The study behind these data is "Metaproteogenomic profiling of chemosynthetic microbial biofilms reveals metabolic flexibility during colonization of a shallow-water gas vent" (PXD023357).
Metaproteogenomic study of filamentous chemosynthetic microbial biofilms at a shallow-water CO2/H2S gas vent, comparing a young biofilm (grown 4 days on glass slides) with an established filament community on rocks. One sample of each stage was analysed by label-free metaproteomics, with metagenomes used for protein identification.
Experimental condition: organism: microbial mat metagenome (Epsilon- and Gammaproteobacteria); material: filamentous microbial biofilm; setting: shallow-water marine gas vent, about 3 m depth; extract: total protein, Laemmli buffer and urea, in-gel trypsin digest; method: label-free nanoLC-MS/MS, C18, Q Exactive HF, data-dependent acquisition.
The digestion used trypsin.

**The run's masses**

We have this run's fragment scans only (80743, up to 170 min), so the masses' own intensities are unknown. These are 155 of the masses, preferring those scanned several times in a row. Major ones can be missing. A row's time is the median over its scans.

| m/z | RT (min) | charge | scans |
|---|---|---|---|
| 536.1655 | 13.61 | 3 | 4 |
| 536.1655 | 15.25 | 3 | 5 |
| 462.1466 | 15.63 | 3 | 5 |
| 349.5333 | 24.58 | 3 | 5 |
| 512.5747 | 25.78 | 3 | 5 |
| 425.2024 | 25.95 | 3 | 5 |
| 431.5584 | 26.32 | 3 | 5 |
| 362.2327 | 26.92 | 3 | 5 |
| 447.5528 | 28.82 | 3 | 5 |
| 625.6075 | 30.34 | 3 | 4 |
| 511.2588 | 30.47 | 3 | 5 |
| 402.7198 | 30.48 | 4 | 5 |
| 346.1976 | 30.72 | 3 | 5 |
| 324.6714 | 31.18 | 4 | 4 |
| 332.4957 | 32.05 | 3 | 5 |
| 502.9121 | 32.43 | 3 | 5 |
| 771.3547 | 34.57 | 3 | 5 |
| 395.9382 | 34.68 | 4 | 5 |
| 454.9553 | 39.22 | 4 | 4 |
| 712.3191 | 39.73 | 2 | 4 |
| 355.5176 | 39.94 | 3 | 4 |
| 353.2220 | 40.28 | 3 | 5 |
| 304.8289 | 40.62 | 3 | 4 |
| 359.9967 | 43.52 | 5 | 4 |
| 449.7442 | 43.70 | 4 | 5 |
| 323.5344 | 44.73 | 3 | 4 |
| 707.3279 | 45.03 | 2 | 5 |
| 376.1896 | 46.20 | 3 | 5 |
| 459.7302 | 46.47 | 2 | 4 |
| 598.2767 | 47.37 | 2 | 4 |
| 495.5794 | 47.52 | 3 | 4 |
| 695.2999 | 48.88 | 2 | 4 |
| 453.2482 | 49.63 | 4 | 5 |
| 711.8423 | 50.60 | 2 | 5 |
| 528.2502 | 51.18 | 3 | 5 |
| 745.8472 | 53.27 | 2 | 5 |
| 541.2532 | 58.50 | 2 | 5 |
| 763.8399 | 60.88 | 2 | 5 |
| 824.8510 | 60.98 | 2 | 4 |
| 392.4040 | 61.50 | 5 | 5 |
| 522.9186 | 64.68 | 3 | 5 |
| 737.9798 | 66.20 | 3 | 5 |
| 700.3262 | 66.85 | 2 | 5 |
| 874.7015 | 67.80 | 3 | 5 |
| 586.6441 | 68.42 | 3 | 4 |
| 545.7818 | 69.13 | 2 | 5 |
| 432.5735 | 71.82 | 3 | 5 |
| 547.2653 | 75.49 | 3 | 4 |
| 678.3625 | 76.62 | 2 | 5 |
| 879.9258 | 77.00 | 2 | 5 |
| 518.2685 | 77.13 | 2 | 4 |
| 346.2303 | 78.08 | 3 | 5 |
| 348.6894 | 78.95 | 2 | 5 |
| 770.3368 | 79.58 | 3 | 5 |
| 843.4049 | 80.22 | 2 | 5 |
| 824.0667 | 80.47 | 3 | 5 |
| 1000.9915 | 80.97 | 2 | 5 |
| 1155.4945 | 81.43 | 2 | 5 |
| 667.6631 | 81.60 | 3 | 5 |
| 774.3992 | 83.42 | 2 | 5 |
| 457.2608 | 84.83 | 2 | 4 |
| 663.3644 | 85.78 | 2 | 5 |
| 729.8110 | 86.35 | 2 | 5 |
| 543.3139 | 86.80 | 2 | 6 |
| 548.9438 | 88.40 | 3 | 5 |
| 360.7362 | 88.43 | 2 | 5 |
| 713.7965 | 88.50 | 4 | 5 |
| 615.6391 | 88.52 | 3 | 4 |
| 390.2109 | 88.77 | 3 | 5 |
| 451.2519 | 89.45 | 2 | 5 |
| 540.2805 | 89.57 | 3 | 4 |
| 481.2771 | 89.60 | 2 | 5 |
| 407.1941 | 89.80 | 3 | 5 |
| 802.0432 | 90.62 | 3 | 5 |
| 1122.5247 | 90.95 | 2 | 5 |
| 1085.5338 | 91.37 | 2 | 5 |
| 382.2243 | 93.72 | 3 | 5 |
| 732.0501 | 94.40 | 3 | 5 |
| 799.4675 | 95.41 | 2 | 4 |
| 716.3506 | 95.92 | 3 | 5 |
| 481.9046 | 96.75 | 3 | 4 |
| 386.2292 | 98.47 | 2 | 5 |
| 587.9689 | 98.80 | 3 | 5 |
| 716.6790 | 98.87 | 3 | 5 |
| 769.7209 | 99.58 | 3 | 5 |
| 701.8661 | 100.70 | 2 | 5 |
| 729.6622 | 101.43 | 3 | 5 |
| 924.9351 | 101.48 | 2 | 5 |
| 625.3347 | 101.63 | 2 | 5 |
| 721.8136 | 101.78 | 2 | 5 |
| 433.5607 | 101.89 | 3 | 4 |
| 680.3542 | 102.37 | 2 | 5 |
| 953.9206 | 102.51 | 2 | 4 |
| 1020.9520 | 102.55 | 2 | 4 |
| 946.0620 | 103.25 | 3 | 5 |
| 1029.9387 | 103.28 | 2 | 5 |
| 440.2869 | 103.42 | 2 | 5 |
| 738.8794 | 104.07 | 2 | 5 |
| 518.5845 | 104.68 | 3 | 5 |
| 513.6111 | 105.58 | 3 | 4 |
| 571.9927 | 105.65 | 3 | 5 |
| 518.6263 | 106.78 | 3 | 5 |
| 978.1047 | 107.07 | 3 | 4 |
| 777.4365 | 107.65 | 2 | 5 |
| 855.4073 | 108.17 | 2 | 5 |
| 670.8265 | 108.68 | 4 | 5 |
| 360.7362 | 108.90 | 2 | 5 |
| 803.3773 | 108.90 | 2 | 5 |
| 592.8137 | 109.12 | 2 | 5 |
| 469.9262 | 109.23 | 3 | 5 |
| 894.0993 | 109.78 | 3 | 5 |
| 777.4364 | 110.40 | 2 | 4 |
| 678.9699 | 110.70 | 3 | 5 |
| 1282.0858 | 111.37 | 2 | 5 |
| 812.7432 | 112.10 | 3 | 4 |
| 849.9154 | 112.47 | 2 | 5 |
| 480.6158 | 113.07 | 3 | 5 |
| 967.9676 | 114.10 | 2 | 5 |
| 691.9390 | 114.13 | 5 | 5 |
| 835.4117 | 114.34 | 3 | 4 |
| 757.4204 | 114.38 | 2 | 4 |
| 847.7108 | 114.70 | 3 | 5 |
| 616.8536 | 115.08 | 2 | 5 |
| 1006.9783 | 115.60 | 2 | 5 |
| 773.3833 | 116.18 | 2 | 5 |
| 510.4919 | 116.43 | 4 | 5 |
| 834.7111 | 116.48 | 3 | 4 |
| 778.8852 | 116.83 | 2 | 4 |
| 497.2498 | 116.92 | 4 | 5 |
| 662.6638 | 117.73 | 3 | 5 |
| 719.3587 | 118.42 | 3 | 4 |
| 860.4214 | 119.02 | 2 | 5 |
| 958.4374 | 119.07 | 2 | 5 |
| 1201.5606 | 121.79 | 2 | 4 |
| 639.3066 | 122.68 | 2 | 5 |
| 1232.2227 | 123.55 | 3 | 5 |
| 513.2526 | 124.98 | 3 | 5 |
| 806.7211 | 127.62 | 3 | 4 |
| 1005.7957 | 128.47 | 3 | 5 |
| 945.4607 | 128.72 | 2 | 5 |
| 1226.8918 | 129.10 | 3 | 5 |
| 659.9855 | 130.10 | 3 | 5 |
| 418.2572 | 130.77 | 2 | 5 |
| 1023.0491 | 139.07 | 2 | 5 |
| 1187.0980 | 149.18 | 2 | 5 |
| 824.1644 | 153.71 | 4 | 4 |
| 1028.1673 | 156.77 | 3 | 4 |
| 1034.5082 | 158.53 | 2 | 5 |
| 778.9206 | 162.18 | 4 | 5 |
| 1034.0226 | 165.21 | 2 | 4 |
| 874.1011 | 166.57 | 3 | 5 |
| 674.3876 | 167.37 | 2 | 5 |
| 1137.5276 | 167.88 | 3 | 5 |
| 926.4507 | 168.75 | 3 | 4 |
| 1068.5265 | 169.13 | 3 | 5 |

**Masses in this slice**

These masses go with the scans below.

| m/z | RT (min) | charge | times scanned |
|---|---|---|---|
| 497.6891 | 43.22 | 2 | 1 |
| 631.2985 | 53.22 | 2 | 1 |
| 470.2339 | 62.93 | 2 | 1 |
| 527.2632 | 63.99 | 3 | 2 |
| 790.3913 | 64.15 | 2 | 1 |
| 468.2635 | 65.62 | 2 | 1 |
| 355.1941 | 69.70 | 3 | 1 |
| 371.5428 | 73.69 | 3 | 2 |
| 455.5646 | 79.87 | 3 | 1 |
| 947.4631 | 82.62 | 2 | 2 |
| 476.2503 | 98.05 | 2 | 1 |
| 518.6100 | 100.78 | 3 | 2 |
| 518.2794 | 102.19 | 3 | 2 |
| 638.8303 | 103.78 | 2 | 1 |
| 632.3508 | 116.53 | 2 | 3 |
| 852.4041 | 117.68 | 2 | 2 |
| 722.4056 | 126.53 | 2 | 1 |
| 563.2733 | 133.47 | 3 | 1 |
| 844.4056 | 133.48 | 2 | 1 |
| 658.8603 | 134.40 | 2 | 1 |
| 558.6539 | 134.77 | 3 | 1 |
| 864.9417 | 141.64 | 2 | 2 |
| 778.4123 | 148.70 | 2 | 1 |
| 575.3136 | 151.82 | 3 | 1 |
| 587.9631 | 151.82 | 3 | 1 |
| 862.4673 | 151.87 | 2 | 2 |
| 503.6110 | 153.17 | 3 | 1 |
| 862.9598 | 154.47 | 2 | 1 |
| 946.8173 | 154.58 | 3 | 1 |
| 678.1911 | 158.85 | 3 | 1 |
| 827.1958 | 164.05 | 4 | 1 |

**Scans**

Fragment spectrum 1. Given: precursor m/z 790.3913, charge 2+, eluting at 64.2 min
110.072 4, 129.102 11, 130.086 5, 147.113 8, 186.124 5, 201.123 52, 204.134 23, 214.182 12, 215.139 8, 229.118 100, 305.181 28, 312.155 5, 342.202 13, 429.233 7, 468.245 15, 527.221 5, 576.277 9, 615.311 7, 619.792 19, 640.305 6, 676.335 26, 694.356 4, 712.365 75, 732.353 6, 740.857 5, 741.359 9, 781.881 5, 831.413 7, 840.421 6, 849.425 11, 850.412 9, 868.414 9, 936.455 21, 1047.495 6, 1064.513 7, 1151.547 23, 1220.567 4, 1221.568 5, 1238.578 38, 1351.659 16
Best candidate: VEISSQSHPFYTGK
P(correct): 99%
Other contenders: none
Peaks accounted for:
147.113,y1
204.134,y2
305.181,y3
468.245,y4
615.311,y5
712.365,y6
849.425,y7
936.455,y8
1064.513,y9
1151.547,y10
576.277,y10++
1238.578,y11
619.792,y11++
1351.659,y12
676.335,y12++
740.857,y13++
229.118,b2
342.202,b3
429.233,b4
868.414,b8
129.102,y1-H2O
130.086,y1-NH3
186.124,y2-H2O
694.356,y6-H2O
831.413,y7-H2O
1047.495,y9-NH3
1220.567,y11-H2O
201.123,a2
840.421,a8
781.881,prec-NH3++
110.072,H immonium
1221.568,y11-H2O isotope

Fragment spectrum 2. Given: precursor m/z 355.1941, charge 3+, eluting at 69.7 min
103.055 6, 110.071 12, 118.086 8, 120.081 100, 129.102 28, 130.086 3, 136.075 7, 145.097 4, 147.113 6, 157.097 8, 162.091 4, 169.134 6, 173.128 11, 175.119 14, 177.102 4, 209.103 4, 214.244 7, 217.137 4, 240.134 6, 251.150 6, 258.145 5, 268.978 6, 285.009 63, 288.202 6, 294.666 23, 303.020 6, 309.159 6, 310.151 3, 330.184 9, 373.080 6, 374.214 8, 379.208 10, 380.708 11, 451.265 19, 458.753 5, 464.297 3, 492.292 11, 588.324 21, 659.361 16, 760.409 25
Best candidate: FGVTAHYLR
P(correct): 99%
Other contenders: none
Peaks accounted for:
175.119,y1
288.202,y2
451.265,y3
588.324,y4
294.666,y4++
659.361,y5
330.184,y5++
760.409,y6
380.708,y6++
458.753,y8++
177.102,a2
129.102,int GV-CO
157.097,int GV
209.103,int AH
240.134,int GVT-H2O
258.145,int GVT
310.151,int TAH
110.071,H immonium
120.081,F immonium
136.075,Y immonium

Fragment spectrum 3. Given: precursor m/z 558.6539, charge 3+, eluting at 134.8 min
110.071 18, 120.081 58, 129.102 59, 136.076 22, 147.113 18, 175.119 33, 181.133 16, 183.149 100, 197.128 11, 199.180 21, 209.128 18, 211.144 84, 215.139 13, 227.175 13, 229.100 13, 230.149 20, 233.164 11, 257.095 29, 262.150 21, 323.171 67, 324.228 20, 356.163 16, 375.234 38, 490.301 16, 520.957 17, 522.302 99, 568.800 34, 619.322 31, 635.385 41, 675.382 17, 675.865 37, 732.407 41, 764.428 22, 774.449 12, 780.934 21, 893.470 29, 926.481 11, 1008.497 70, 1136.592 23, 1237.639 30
Best candidate: IPLLTKEEEVFLSR
P(correct): 99%
Other contenders: none
Peaks accounted for:
175.119,y1
262.150,y2
375.234,y3
522.302,y4
1008.497,y8
1136.592,y9
568.800,y9++
1237.639,y10
619.322,y10++
675.865,y11++
732.407,y12++
780.934,y13++
520.957,y13+++
211.144,b2
324.228,b3
183.149,a2
197.128,int LT-H2O
199.180,int LL-CO
215.139,int LT
227.175,int LL
230.149,int TK
120.081,F immonium

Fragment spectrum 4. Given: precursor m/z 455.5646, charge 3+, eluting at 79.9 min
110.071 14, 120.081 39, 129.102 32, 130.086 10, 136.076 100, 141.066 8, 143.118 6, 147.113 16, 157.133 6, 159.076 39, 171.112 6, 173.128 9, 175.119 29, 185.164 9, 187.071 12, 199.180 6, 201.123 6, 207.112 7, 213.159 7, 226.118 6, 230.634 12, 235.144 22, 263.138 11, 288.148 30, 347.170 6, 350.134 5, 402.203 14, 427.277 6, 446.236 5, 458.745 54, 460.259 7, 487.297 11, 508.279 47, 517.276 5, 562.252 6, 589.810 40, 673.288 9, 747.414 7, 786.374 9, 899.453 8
Best candidate: DAYVLLDDRER
P(correct): 99%
Other contenders: none
Peaks accounted for:
175.119,y1
460.259,y3
230.634,y3++
288.148,y4++
402.203,y6++
458.745,y7++
508.279,y8++
589.810,y9++
187.071,b2
350.134,b3
673.288,y5-NH3
786.374,y6-NH3
899.453,y7-NH3
159.076,a2
185.164,int VL-CO
213.159,int VL
235.144,int YV-CO
263.138,int YV
136.076,Y immonium

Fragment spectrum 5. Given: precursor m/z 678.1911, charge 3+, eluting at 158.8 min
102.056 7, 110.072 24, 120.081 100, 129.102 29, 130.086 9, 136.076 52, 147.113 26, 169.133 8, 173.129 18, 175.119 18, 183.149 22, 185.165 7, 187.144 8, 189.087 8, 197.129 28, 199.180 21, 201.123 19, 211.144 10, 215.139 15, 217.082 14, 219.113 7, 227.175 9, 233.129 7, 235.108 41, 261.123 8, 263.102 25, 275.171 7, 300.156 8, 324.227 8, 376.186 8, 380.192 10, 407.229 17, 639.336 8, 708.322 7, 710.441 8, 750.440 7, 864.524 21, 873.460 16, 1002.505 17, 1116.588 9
Best candidate: no peptide assigned

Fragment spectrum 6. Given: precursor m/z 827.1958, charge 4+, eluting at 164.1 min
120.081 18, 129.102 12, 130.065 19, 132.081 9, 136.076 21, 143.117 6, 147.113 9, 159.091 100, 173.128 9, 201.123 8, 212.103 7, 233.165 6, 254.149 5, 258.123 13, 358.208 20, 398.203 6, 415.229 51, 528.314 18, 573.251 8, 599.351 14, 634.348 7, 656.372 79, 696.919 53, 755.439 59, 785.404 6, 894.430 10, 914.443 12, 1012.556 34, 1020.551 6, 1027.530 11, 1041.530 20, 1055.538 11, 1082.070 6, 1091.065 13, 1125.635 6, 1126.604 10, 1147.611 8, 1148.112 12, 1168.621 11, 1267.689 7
Best candidate: none found

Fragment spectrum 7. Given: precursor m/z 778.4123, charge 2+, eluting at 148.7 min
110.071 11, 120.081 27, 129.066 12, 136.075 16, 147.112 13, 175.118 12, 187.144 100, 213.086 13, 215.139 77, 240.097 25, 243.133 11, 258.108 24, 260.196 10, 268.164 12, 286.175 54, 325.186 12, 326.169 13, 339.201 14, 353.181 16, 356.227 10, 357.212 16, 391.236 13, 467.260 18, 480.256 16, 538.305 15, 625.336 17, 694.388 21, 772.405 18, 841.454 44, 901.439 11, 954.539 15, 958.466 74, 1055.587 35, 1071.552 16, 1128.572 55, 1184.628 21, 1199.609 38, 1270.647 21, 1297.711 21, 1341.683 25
Best candidate: TLAAAGIGEFSFMLK
P(correct): 99%
Other contenders: none
Peaks accounted for:
147.112,y1
260.196,y2
391.236,y3
538.305,y4
625.336,y5
772.405,y6
901.439,y7
958.466,y8
1071.552,y9
1128.572,y10
1199.609,y11
1270.647,y12
1341.683,y13
215.139,b2
286.175,b3
357.212,b4
268.164,b3-H2O
339.201,b4-H2O
467.260,b6-H2O
187.144,a2
129.066,int AG
120.081,F immonium

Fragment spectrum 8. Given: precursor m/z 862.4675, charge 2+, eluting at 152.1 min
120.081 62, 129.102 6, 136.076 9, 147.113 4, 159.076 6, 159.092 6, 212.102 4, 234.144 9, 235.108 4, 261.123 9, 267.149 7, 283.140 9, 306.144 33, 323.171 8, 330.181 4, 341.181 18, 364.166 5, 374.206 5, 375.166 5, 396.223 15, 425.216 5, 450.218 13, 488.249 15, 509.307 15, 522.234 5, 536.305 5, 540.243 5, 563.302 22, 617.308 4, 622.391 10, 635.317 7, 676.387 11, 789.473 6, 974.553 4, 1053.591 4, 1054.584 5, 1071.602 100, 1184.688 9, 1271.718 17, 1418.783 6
Best candidate: TGFFSLPNALILSESK
P(correct): 99%
Other contenders: none
Peaks accounted for:
147.113,y1
234.144,y2
450.218,y4
563.302,y5
676.387,y6
789.473,y7
974.553,y9
1071.602,y10
536.305,y10++
1184.688,y11
1271.718,y12
1418.783,y13
159.076,b2
306.144,b3
540.243,b5
129.102,y1-H2O
1053.591,y10-H2O
1054.584,y10-NH3
522.234,b5-H2O
635.317,b6-H2O
212.102,int PN
235.108,int FS
283.140,int PNA
396.223,int LPNA
509.307,int PNALI
622.391,int PNALIL
120.081,F immonium

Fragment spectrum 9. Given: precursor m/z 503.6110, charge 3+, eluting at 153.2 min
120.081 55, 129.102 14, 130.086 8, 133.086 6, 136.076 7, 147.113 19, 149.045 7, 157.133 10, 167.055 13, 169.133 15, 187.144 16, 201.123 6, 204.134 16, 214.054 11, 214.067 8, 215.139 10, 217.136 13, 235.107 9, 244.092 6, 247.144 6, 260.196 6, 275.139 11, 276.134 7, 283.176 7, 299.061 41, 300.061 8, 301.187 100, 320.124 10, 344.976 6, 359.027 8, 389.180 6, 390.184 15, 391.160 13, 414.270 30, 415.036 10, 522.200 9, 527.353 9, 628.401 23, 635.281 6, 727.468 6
Best candidate: LMDFGAFVTILPGK
P(correct): 50%
Other contenders: IMDFGAFVTILPGK (50%)
Peaks accounted for under the best match:
147.113,y1
204.134,y2
301.187,y3
414.270,y4
527.353,y5
628.401,y6
727.468,y7
635.281,b6
129.102,y1-H2O
130.086,y1-NH3
283.176,y3-H2O
217.136,a2
187.144,int TI-CO
201.123,int VT
215.139,int TI
247.144,int FV
276.134,int FGA
320.124,int DFG
391.160,int DFGA
120.081,F immonium

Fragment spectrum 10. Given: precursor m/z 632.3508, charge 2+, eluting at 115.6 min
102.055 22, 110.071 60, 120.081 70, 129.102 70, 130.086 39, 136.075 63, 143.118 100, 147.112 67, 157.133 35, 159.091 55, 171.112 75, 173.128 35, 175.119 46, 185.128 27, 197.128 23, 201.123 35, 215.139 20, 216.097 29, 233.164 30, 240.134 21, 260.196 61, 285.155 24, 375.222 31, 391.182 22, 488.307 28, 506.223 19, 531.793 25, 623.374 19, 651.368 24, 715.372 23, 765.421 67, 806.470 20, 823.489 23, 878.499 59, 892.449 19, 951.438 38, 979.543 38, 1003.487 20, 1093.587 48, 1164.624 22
Best candidate: VANTLNYLDIK
P(correct): 99%
Other contenders: none
Peaks accounted for:
147.112,y1
260.196,y2
375.222,y3
488.307,y4
651.368,y5
878.499,y7
979.543,y8
1093.587,y9
1164.624,y10
171.112,b2
285.155,b3
129.102,y1-H2O
130.086,y1-NH3
143.118,a2
197.128,int TL-H2O
215.139,int TL
216.097,int NT
506.223,int NYLD
136.075,Y immonium

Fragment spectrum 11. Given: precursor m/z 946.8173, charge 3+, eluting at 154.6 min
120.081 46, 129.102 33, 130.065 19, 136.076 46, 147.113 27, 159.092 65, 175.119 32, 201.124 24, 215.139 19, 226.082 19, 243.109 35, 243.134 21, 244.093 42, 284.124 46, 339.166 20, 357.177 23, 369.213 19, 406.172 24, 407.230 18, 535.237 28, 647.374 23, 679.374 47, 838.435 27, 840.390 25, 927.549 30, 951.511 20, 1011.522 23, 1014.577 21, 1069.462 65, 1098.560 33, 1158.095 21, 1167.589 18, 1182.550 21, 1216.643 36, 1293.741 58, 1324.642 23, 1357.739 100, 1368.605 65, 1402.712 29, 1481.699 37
Best candidate: MHTLEDLNDLEGIPADIQAELLLM(ox)K
P(correct): 45%
Other contenders: MHTLEDLNDLEGIPADLQAELLLM(ox)K (45%)
Peaks accounted for under the best match:
147.113,y1
407.230,y3
1357.739,y12
679.374,y12++
840.390,b7
1069.462,b9
535.237,b9++
1182.550,b10
1368.605,b12
1481.699,b13
129.102,y1-H2O
1293.741,y12-CH4SO
647.374,y12-CH4SO++
284.124,int PAD
357.177,int DIQ

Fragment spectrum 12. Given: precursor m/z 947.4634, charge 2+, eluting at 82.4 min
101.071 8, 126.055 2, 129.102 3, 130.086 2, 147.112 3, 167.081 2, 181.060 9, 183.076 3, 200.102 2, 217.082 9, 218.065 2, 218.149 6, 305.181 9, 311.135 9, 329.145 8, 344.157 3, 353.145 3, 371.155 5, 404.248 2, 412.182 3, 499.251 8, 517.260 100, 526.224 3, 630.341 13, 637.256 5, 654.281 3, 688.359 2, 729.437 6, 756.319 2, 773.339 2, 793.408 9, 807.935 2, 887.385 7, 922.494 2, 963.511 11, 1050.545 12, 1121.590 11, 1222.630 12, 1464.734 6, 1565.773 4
Best candidate: EAQTNQTASGLYIPDSAK
P(correct): 99%
Other contenders: none
Peaks accounted for:
147.112,y1
218.149,y2
305.181,y3
517.260,y5
630.341,y6
793.408,y7
963.511,y9
1050.545,y10
1121.590,y11
1222.630,y12
1464.734,y14
1565.773,y15
329.145,b3
773.339,b7
129.102,y1-H2O
130.086,y1-NH3
499.251,y5-H2O
183.076,b2-H2O
311.135,b3-H2O
412.182,b4-H2O
526.224,b5-H2O
654.281,b6-H2O
756.319,b7-NH3
200.102,int AQ
344.157,int QTN
371.155,int PDSA
101.071,Q immonium

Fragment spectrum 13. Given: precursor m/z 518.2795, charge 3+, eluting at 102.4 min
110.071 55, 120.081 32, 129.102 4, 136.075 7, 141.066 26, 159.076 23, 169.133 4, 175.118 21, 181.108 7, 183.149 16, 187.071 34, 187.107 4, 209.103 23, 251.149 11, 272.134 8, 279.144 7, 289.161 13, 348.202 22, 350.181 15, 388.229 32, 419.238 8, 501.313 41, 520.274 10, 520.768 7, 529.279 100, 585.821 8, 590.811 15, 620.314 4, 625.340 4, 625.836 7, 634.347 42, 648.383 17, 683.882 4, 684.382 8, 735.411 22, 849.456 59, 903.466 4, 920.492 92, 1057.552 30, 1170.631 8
Best candidate: ADVPLHANSFLVNR
P(correct): 99%
Other contenders: none
Peaks accounted for:
175.118,y1
289.161,y2
388.229,y3
501.313,y4
648.383,y5
735.411,y6
849.456,y7
920.492,y8
1057.552,y9
529.279,y9++
1170.631,y10
585.821,y10++
634.347,y11++
683.882,y12++
187.071,b2
272.134,y2-NH3
903.466,y8-NH3
520.274,y9-H2O++
520.768,y9-NH3++
625.340,y11-H2O++
625.836,y11-NH3++
159.076,a2
181.108,int HA-CO
209.103,int HA
251.149,int LH
348.202,int PLH
419.238,int PLHA
620.314,int PLHANS
110.071,H immonium
120.081,F immonium

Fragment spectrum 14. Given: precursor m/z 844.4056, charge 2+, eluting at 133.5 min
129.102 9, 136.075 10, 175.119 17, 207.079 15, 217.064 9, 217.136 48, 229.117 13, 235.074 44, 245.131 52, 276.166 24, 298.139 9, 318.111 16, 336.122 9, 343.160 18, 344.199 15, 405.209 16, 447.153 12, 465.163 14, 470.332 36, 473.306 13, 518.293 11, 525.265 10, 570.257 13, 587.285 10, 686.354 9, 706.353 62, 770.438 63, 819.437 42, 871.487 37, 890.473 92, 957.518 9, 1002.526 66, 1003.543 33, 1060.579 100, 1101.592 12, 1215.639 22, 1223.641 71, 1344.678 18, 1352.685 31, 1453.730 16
Best candidate: M(ox)STEYGIALGMIETR
P(correct): 99%
Other contenders: none
Peaks accounted for:
175.119,y1
276.166,y2
405.209,y3
518.293,y4
706.353,y6
819.437,y7
890.473,y8
1060.579,y10
1223.641,y11
1352.685,y12
1453.730,y13
235.074,b2
336.122,b3
465.163,b4
217.064,b2-H2O
318.111,b3-H2O
447.153,b4-H2O
207.079,a2
217.136,int MI-CO
245.131,int MI
136.075,Y immonium

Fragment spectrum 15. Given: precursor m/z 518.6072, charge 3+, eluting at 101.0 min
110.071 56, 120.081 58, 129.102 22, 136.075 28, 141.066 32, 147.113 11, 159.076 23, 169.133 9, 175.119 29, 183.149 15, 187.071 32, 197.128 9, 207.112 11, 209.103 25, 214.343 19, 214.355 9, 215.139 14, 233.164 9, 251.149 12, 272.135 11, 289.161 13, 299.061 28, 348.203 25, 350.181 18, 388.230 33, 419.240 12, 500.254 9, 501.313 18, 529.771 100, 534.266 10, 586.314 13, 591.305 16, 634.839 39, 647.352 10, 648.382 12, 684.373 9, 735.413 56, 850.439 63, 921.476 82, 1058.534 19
Compared with scan 13, this peptide measures about 0.98 Da heavier. The peaks in common include scan 13's b2, y1, y2, y3, y4, y5 and y6. Moved by the same mass, divided by the ion's charge: that scan's y7 to 850.439, y8 to 921.476, y9 to 1058.534, y9++ to 529.771, y10++ to 586.314.
Best candidate: ADVPLHAN(deam)SFLVNR
P(correct): 99%
Other contenders: none
Peaks accounted for:
175.119,y1
289.161,y2
388.230,y3
501.313,y4
648.382,y5
735.413,y6
850.439,y7
921.476,y8
1058.534,y9
529.771,y9++
586.314,y10++
634.839,y11++
684.373,y12++
187.071,b2
272.135,y2-NH3
159.076,a2
169.133,int VP-CO
197.128,int VP
209.103,int HA
251.149,int LH
348.203,int PLH
419.240,int PLHA
534.266,int PLHAN(deam)
110.071,H immonium
120.081,F immonium

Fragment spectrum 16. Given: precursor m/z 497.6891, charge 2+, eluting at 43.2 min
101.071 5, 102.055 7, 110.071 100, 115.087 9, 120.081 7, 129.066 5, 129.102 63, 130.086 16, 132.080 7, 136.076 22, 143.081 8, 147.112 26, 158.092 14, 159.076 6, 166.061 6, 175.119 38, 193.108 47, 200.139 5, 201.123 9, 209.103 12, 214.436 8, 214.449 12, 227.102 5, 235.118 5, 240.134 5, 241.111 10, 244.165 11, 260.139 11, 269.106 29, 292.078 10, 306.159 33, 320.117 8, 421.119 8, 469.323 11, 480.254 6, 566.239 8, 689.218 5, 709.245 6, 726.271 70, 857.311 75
Best candidate: HMC(cam)MEMR
P(correct): 99%
Other contenders: none
Peaks accounted for:
175.119,y1
306.159,y2
566.239,y4
726.271,y5
857.311,y6
269.106,b2
689.218,b5
158.092,y1-NH3
709.245,y5-NH3
241.111,a2
292.078,int MC(cam)
421.119,int C(cam)ME
102.055,E immonium
110.071,H immonium

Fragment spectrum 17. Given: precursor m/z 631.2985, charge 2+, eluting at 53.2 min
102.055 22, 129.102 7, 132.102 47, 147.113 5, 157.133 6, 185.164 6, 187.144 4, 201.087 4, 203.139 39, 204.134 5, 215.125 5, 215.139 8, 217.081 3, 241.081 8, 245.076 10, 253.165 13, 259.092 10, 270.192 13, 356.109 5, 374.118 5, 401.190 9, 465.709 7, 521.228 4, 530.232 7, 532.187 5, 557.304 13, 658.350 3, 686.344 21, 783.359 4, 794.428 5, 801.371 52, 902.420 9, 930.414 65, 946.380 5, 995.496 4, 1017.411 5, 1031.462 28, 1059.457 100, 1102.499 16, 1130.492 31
Best candidate: IRTGEEDEEAL
P(correct): 99%
Other contenders: none
Peaks accounted for:
132.102,y1
203.139,y2
270.192,b2
557.304,b5
686.344,b6
801.371,b7
401.190,b7++
930.414,b8
465.709,b8++
1059.457,b9
530.232,b9++
1130.492,b10
253.165,b2-NH3
783.359,b7-H2O
521.228,b9-H2O++
658.350,a6
902.420,a8
1031.462,a9
1102.499,a10
201.087,int EA
217.081,int ED-CO
241.081,int EE-H2O
245.076,int ED
259.092,int EE
356.109,int EED-H2O
374.118,int EED
102.055,E immonium

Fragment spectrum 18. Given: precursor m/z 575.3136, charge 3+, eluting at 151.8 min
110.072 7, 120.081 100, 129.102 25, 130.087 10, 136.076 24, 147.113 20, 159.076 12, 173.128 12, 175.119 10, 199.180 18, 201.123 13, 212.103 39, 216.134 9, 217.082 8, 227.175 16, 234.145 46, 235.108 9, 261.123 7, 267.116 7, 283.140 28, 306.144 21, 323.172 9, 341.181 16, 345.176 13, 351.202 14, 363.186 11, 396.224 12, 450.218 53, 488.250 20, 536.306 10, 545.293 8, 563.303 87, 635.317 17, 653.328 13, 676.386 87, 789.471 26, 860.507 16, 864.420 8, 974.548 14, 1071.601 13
Same neutral mass as scan 8, at another charge and at about the same time. Recurring here: that scan's y2, y4, y5, y6, y7, y9, y10 and y10++.
Best candidate: TGFFSLPNALILSESK
P(correct): 99%
Other contenders: none
Peaks accounted for:
147.113,y1
234.145,y2
363.186,y3
450.218,y4
563.303,y5
676.386,y6
789.471,y7
860.507,y8
974.548,y9
1071.601,y10
536.306,y10++
159.076,b2
306.144,b3
653.328,b6
864.420,b8
129.102,y1-H2O
130.087,y1-NH3
216.134,y2-H2O
345.176,y3-H2O
545.293,y5-H2O
635.317,b6-H2O
173.128,int SL-CO
199.180,int LI-CO
201.123,int SL
212.103,int PN
217.082,int SE
227.175,int LI
235.108,int FS
283.140,int PNA
396.224,int LPNA
120.081,F immonium

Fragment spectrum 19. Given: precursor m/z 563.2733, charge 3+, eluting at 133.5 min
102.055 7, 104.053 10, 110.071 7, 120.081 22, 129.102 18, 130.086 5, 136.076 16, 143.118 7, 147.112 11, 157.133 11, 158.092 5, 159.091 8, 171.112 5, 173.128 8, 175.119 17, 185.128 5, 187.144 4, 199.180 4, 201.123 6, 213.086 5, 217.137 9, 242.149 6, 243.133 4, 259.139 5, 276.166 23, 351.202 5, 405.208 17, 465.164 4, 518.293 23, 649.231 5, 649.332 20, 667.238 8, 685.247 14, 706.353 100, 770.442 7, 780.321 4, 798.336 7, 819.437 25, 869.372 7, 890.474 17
The same neutral mass as scan 14, in a different charge state and at about the same time. Recurring here: scan 14's b4, y1, y2, y3, y4, y6, y7 and y8.
Best candidate: M(ox)STEYGIALGMIETR
P(correct): 99%
Other contenders: none
Peaks accounted for:
175.119,y1
276.166,y2
405.208,y3
518.293,y4
649.332,y5
706.353,y6
819.437,y7
890.474,y8
465.164,b4
685.247,b6
798.336,b7
869.372,b8
158.092,y1-NH3
259.139,y2-NH3
667.238,b6-H2O
780.321,b7-H2O
143.118,int GI-CO
157.133,int IA-CO
171.112,int GI
185.128,int IA
242.149,int GIA
243.133,int IE
102.055,E immonium
104.053,M immonium
136.076,Y immonium

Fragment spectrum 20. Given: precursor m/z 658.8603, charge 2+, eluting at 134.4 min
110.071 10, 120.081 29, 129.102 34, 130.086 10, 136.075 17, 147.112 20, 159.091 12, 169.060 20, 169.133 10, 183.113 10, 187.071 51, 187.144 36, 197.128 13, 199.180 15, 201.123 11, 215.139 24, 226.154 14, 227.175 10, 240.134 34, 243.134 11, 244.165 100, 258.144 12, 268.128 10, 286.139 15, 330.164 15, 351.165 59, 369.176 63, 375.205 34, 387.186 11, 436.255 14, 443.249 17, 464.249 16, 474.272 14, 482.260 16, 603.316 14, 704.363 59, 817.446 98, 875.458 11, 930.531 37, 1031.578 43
Best candidate: EGVTILTEVMPK
P(correct): 99%
Other contenders: none
Peaks accounted for:
147.112,y1
244.165,y2
375.205,y3
474.272,y4
603.316,y5
704.363,y6
817.446,y7
930.531,y8
1031.578,y9
187.071,b2
286.139,b3
387.186,b4
129.102,y1-H2O
130.086,y1-NH3
226.154,y2-H2O
169.060,b2-H2O
268.128,b3-H2O
369.176,b4-H2O
482.260,b5-H2O
258.144,a3
183.113,int VT-H2O
187.144,int TI-CO
197.128,int TI-H2O
199.180,int IL-CO
201.123,int VT
215.139,int TI
227.175,int IL
330.164,int TEV
443.249,int LTEV

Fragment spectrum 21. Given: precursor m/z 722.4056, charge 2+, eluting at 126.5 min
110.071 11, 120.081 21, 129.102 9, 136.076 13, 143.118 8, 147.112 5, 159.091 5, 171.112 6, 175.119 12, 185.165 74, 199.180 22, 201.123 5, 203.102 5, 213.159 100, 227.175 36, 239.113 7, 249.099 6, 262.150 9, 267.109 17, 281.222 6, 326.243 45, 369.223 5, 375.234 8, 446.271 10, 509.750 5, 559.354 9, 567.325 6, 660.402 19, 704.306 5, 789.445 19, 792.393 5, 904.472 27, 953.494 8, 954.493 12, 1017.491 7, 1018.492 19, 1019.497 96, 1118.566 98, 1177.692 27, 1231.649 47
Best candidate: VLIVDDETLALSR
P(correct): 99%
Other contenders: none
Peaks accounted for:
175.119,y1
262.150,y2
375.234,y3
446.271,y4
559.354,y5
660.402,y6
789.445,y7
904.472,y8
1019.497,y9
1118.566,y10
1231.649,y11
213.159,b2
326.243,b3
185.165,a2
199.180,int LI-CO
201.123,int LS
227.175,int LI

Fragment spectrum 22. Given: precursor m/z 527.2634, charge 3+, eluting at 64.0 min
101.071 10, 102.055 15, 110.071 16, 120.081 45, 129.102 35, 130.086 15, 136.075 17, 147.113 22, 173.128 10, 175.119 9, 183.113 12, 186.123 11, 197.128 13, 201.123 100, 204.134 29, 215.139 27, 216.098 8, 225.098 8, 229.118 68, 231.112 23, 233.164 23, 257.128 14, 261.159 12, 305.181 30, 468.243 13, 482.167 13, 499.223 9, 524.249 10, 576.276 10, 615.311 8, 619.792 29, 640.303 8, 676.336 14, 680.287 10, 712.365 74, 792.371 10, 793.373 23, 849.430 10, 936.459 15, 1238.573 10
The same neutral mass as scan 1, at another charge and at about the same time. Shared peaks include that scan's y5, y6, y7, y8, y10++, y11, y11++ and y12++.
Best candidate: VEISSQSHPFYTGK
P(correct): 99%
Other contenders: none
Peaks accounted for:
147.113,y1
204.134,y2
305.181,y3
468.243,y4
615.311,y5
712.365,y6
849.430,y7
936.459,y8
576.276,y10++
1238.573,y11
619.792,y11++
676.336,y12++
229.118,b2
129.102,y1-H2O
130.086,y1-NH3
186.123,y2-H2O
524.249,y9-NH3++
201.123,a2
216.098,int SQ
225.098,int SH
101.071,Q immonium
102.055,E immonium
110.071,H immonium
120.081,F immonium
136.075,Y immonium

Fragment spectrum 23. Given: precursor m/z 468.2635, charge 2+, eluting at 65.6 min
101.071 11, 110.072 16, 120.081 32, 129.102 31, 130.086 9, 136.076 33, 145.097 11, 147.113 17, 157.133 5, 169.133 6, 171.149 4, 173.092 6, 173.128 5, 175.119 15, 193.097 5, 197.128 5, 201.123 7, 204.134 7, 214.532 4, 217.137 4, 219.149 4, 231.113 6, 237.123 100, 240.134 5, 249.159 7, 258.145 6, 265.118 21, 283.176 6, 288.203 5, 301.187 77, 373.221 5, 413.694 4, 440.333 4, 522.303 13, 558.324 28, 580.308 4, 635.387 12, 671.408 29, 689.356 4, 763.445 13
Best candidate: TYIGSLPGK
P(correct): 99%
Other contenders: none
Peaks accounted for:
147.113,y1
204.134,y2
301.187,y3
558.324,y6
671.408,y7
265.118,b2
129.102,y1-H2O
130.086,y1-NH3
283.176,y3-H2O
237.123,a2
173.128,int SL-CO
201.123,int SL
240.134,int IGS-H2O
258.145,int IGS
136.076,Y immonium

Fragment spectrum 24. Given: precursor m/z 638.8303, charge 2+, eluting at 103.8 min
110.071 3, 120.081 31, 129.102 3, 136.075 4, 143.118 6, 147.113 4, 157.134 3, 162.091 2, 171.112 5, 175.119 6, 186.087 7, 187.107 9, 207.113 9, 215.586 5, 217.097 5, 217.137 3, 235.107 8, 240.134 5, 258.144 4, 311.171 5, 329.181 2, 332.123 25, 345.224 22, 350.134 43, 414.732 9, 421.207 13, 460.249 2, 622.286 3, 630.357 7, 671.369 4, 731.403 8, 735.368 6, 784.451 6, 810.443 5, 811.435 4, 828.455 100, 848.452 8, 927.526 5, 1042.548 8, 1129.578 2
Best candidate: FSDQKPIADQK
P(correct): 50%
Other contenders: none
Peaks accounted for:
147.113,y1
671.369,y6
927.526,y8
1042.548,y9
1129.578,y10
235.107,b2
350.134,b3
129.102,y1-H2O
258.144,y2-NH3
217.097,b2-H2O
332.123,b3-H2O
207.113,a2
120.081,F immonium

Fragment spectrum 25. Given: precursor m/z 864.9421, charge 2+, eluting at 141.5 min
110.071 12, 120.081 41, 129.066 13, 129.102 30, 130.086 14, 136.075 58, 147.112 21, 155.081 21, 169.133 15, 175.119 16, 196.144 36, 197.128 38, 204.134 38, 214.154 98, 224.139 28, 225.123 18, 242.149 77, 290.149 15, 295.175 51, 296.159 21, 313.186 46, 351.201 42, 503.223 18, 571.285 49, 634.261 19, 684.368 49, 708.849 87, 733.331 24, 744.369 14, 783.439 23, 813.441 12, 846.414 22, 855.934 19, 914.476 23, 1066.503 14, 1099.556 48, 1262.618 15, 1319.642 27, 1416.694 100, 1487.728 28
Best candidate: QIAPGYGQMVLGYFGK
P(correct): 99%
Other contenders: none
Peaks accounted for:
147.112,y1
204.134,y2
351.201,y3
571.285,y5
684.368,y6
783.439,y7
914.476,y8
1099.556,y10
1262.618,y11
1319.642,y12
1416.694,y13
708.849,y13++
1487.728,y14
744.369,y14++
242.149,b2
313.186,b3
129.102,y1-H2O
130.086,y1-NH3
224.139,b2-H2O
225.123,b2-NH3
295.175,b3-H2O
296.159,b3-NH3
214.154,a2
855.934,prec-H2O++
155.081,int PG
503.223,int PGYGQ
634.261,int PGYGQM
120.081,F immonium
136.075,Y immonium

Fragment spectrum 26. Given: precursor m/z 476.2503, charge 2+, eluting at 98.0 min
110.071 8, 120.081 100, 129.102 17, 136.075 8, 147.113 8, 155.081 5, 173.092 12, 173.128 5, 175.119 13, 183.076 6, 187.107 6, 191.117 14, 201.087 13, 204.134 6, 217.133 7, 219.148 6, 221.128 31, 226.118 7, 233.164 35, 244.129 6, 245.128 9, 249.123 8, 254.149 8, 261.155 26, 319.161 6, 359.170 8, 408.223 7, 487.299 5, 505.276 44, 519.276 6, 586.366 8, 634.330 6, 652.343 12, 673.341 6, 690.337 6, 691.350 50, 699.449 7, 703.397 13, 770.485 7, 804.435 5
Best candidate: EAVFPFNK
P(correct): 95%
Other contenders: none
Peaks accounted for:
147.113,y1
261.155,y2
408.223,y3
505.276,y4
652.343,y5
201.087,b2
691.350,b6
129.102,y1-H2O
244.129,y2-NH3
183.076,b2-H2O
173.092,a2
217.133,int FP-CO
245.128,int FP
359.170,int PFN
120.081,F immonium

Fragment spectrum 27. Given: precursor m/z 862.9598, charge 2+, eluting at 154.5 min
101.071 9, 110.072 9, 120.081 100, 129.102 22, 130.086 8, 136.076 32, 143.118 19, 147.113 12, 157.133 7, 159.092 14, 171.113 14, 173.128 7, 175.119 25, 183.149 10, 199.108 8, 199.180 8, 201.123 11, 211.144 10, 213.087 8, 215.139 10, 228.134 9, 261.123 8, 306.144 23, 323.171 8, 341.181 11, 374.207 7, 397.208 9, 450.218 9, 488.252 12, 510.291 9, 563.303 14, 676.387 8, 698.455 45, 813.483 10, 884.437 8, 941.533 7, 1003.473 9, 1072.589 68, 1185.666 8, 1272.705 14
Compared with scan 8, this peptide measures about 0.98 Da heavier. Shared peaks include scan 8's b3, y1, y4, y5 and y6. Shifted by that mass: that scan's y10 to 1072.589, y11 to 1185.666, y12 to 1272.705.
Best candidate: TGFFSLPN(deam)ALILSESK
P(correct): 95%
Other contenders: none
Peaks accounted for:
147.113,y1
450.218,y4
563.303,y5
676.387,y6
1072.589,y10
1185.666,y11
1272.705,y12
306.144,b3
129.102,y1-H2O
130.086,y1-NH3
173.128,int SL-CO
183.149,int LP-CO
201.123,int SL
211.144,int LP
213.087,int PN(deam)
397.208,int LPN(deam)A
510.291,int PN(deam)ALI
120.081,F immonium

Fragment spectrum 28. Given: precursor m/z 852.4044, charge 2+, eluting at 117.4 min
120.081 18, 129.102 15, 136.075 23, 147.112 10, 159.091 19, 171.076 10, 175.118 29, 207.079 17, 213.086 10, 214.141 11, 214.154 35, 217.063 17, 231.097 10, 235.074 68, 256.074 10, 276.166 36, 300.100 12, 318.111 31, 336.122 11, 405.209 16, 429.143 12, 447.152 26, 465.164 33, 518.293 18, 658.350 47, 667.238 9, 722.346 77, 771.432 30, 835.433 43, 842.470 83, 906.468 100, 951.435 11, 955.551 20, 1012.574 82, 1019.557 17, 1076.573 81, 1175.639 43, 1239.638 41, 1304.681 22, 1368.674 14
Against scan 19, the neutral mass is about 16.00 Da heavier. Shared peaks include that scan's b4, y1, y2, y3 and y4. Moved by the same mass: scan 19's y6 to 722.346, y7 to 835.433, y8 to 906.468.
Best candidate: M(ox)STEYGIALGM(ox)IETR
P(correct): 99%
Other contenders: none
Peaks accounted for:
175.118,y1
276.166,y2
405.209,y3
518.293,y4
722.346,y6
835.433,y7
906.468,y8
1019.557,y9
1076.573,y10
1239.638,y11
1368.674,y12
235.074,b2
336.122,b3
465.164,b4
658.350,y6-CH4SO
771.432,y7-CH4SO
842.470,y8-CH4SO
955.551,y9-CH4SO
1012.574,y10-CH4SO
1175.639,y11-CH4SO
1304.681,y12-CH4SO
171.076,b2-CH4SO
217.063,b2-H2O
318.111,b3-H2O
447.152,b4-H2O
667.238,b6-H2O
207.079,a2
213.086,int TE-H2O
231.097,int TE
136.075,Y immonium

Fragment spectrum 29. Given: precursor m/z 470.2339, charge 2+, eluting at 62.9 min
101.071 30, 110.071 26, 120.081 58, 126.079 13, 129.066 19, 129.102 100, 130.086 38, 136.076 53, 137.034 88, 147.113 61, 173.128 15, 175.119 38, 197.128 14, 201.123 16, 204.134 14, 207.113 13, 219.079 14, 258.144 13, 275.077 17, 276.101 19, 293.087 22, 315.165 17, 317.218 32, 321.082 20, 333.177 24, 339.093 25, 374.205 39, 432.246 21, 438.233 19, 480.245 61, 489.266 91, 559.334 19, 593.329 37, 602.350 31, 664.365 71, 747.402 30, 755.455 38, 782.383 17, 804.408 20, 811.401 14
Best candidate: GAM(ox)ALFGEK
P(correct): 98%
Other contenders: none
Peaks accounted for:
147.113,y1
333.177,y3
480.245,y4
593.329,y5
664.365,y6
811.401,y7
129.066,b2
276.101,b3
129.102,y1-H2O
130.086,y1-NH3
258.144,y2-H2O
315.165,y3-H2O
747.402,y7-CH4SO
101.071,a2
438.233,prec-CH4SO++
120.081,F immonium

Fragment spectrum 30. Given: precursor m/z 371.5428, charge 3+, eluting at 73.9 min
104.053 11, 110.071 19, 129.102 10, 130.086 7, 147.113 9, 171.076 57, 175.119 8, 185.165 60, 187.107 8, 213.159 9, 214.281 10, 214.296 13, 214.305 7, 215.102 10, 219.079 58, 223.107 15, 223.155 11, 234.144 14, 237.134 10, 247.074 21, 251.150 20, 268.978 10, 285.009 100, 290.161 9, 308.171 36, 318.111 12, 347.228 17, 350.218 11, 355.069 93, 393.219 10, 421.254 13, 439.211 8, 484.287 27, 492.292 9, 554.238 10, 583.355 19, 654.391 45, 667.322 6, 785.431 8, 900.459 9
Best candidate: LVDMAVHISK
P(correct): 99%
Other contenders: none
Peaks accounted for:
147.113,y1
234.144,y2
347.228,y3
484.287,y4
583.355,y5
654.391,y6
785.431,y7
393.219,y7++
900.459,y8
213.159,b2
129.102,y1-H2O
130.086,y1-NH3
185.165,a2
308.171,int AVH
318.111,int DMA
350.218,int VHI
421.254,int AVHI
439.211,int MAVH
104.053,M immonium
110.071,H immonium

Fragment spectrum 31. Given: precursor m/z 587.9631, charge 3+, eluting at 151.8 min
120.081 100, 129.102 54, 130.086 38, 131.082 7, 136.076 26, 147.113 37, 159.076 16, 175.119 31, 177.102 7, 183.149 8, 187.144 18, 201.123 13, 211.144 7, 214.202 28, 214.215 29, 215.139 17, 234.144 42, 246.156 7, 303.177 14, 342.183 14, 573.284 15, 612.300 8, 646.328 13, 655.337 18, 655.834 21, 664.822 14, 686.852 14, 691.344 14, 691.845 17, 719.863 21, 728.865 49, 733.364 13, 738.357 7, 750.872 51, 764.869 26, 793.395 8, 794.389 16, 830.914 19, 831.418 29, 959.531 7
Best candidate: TGFFSLPNALILSESK plus a calcium ion in place of two protons (+37.947 Da), site not determined
P(correct): 35%
Other contenders: none
Peaks accounted for:
147.113,y1
234.144,y2
655.337,y12++
728.865,y13++
830.914,y15++
159.076,b2
129.102,y1-H2O
130.086,y1-NH3
646.328,y12-H2O++
719.863,y13-H2O++
793.395,y14-H2O++
131.082,a2
183.149,int LP-CO
201.123,int SL
211.144,int LP
120.081,F immonium
655.834,y12++ isotope
831.418,y15++ isotope

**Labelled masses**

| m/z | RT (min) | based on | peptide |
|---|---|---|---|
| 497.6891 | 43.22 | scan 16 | HMC(cam)MEMR |
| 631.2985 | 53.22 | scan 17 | IRTGEEDEEAL |
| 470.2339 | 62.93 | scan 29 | GAM(ox)ALFGEK |
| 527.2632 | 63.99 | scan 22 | VEISSQSHPFYTGK |
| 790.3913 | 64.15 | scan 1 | VEISSQSHPFYTGK |
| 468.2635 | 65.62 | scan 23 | TYIGSLPGK |
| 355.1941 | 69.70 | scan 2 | FGVTAHYLR |
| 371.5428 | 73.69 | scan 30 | LVDMAVHISK |
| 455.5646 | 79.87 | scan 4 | DAYVLLDDRER |
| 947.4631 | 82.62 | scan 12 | EAQTNQTASGLYIPDSAK |
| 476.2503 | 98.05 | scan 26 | EAVFPFNK |
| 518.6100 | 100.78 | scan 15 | ADVPLHAN(deam)SFLVNR |
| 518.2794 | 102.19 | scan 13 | ADVPLHANSFLVNR |
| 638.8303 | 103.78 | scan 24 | FSDQKPIADQK (uncertain) |
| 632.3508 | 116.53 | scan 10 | VANTLNYLDIK |
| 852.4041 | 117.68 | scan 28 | M(ox)STEYGIALGM(ox)IETR |
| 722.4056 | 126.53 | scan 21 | VLIVDDETLALSR |
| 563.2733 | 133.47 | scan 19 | M(ox)STEYGIALGMIETR |
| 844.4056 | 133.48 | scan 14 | M(ox)STEYGIALGMIETR |
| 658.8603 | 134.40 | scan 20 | EGVTILTEVMPK |
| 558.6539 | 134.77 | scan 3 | IPLLTKEEEVFLSR |
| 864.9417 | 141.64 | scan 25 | QIAPGYGQMVLGYFGK |
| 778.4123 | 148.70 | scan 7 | TLAAAGIGEFSFMLK |
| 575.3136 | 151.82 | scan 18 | TGFFSLPNALILSESK |
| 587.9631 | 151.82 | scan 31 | TGFFSLPNALILSESK plus a calcium ion in place of two protons (+37.947 Da), site not determined (only a guess) |
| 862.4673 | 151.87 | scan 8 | TGFFSLPNALILSESK |
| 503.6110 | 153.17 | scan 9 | LMDFGAFVTILPGK (I or L uncertain) |
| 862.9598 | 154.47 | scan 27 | TGFFSLPN(deam)ALILSESK |
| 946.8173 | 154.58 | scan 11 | MHTLEDLNDLEGIPADIQAELLLM(ox)K (I or L uncertain) |
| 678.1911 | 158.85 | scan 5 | unknown |
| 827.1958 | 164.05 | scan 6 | unknown |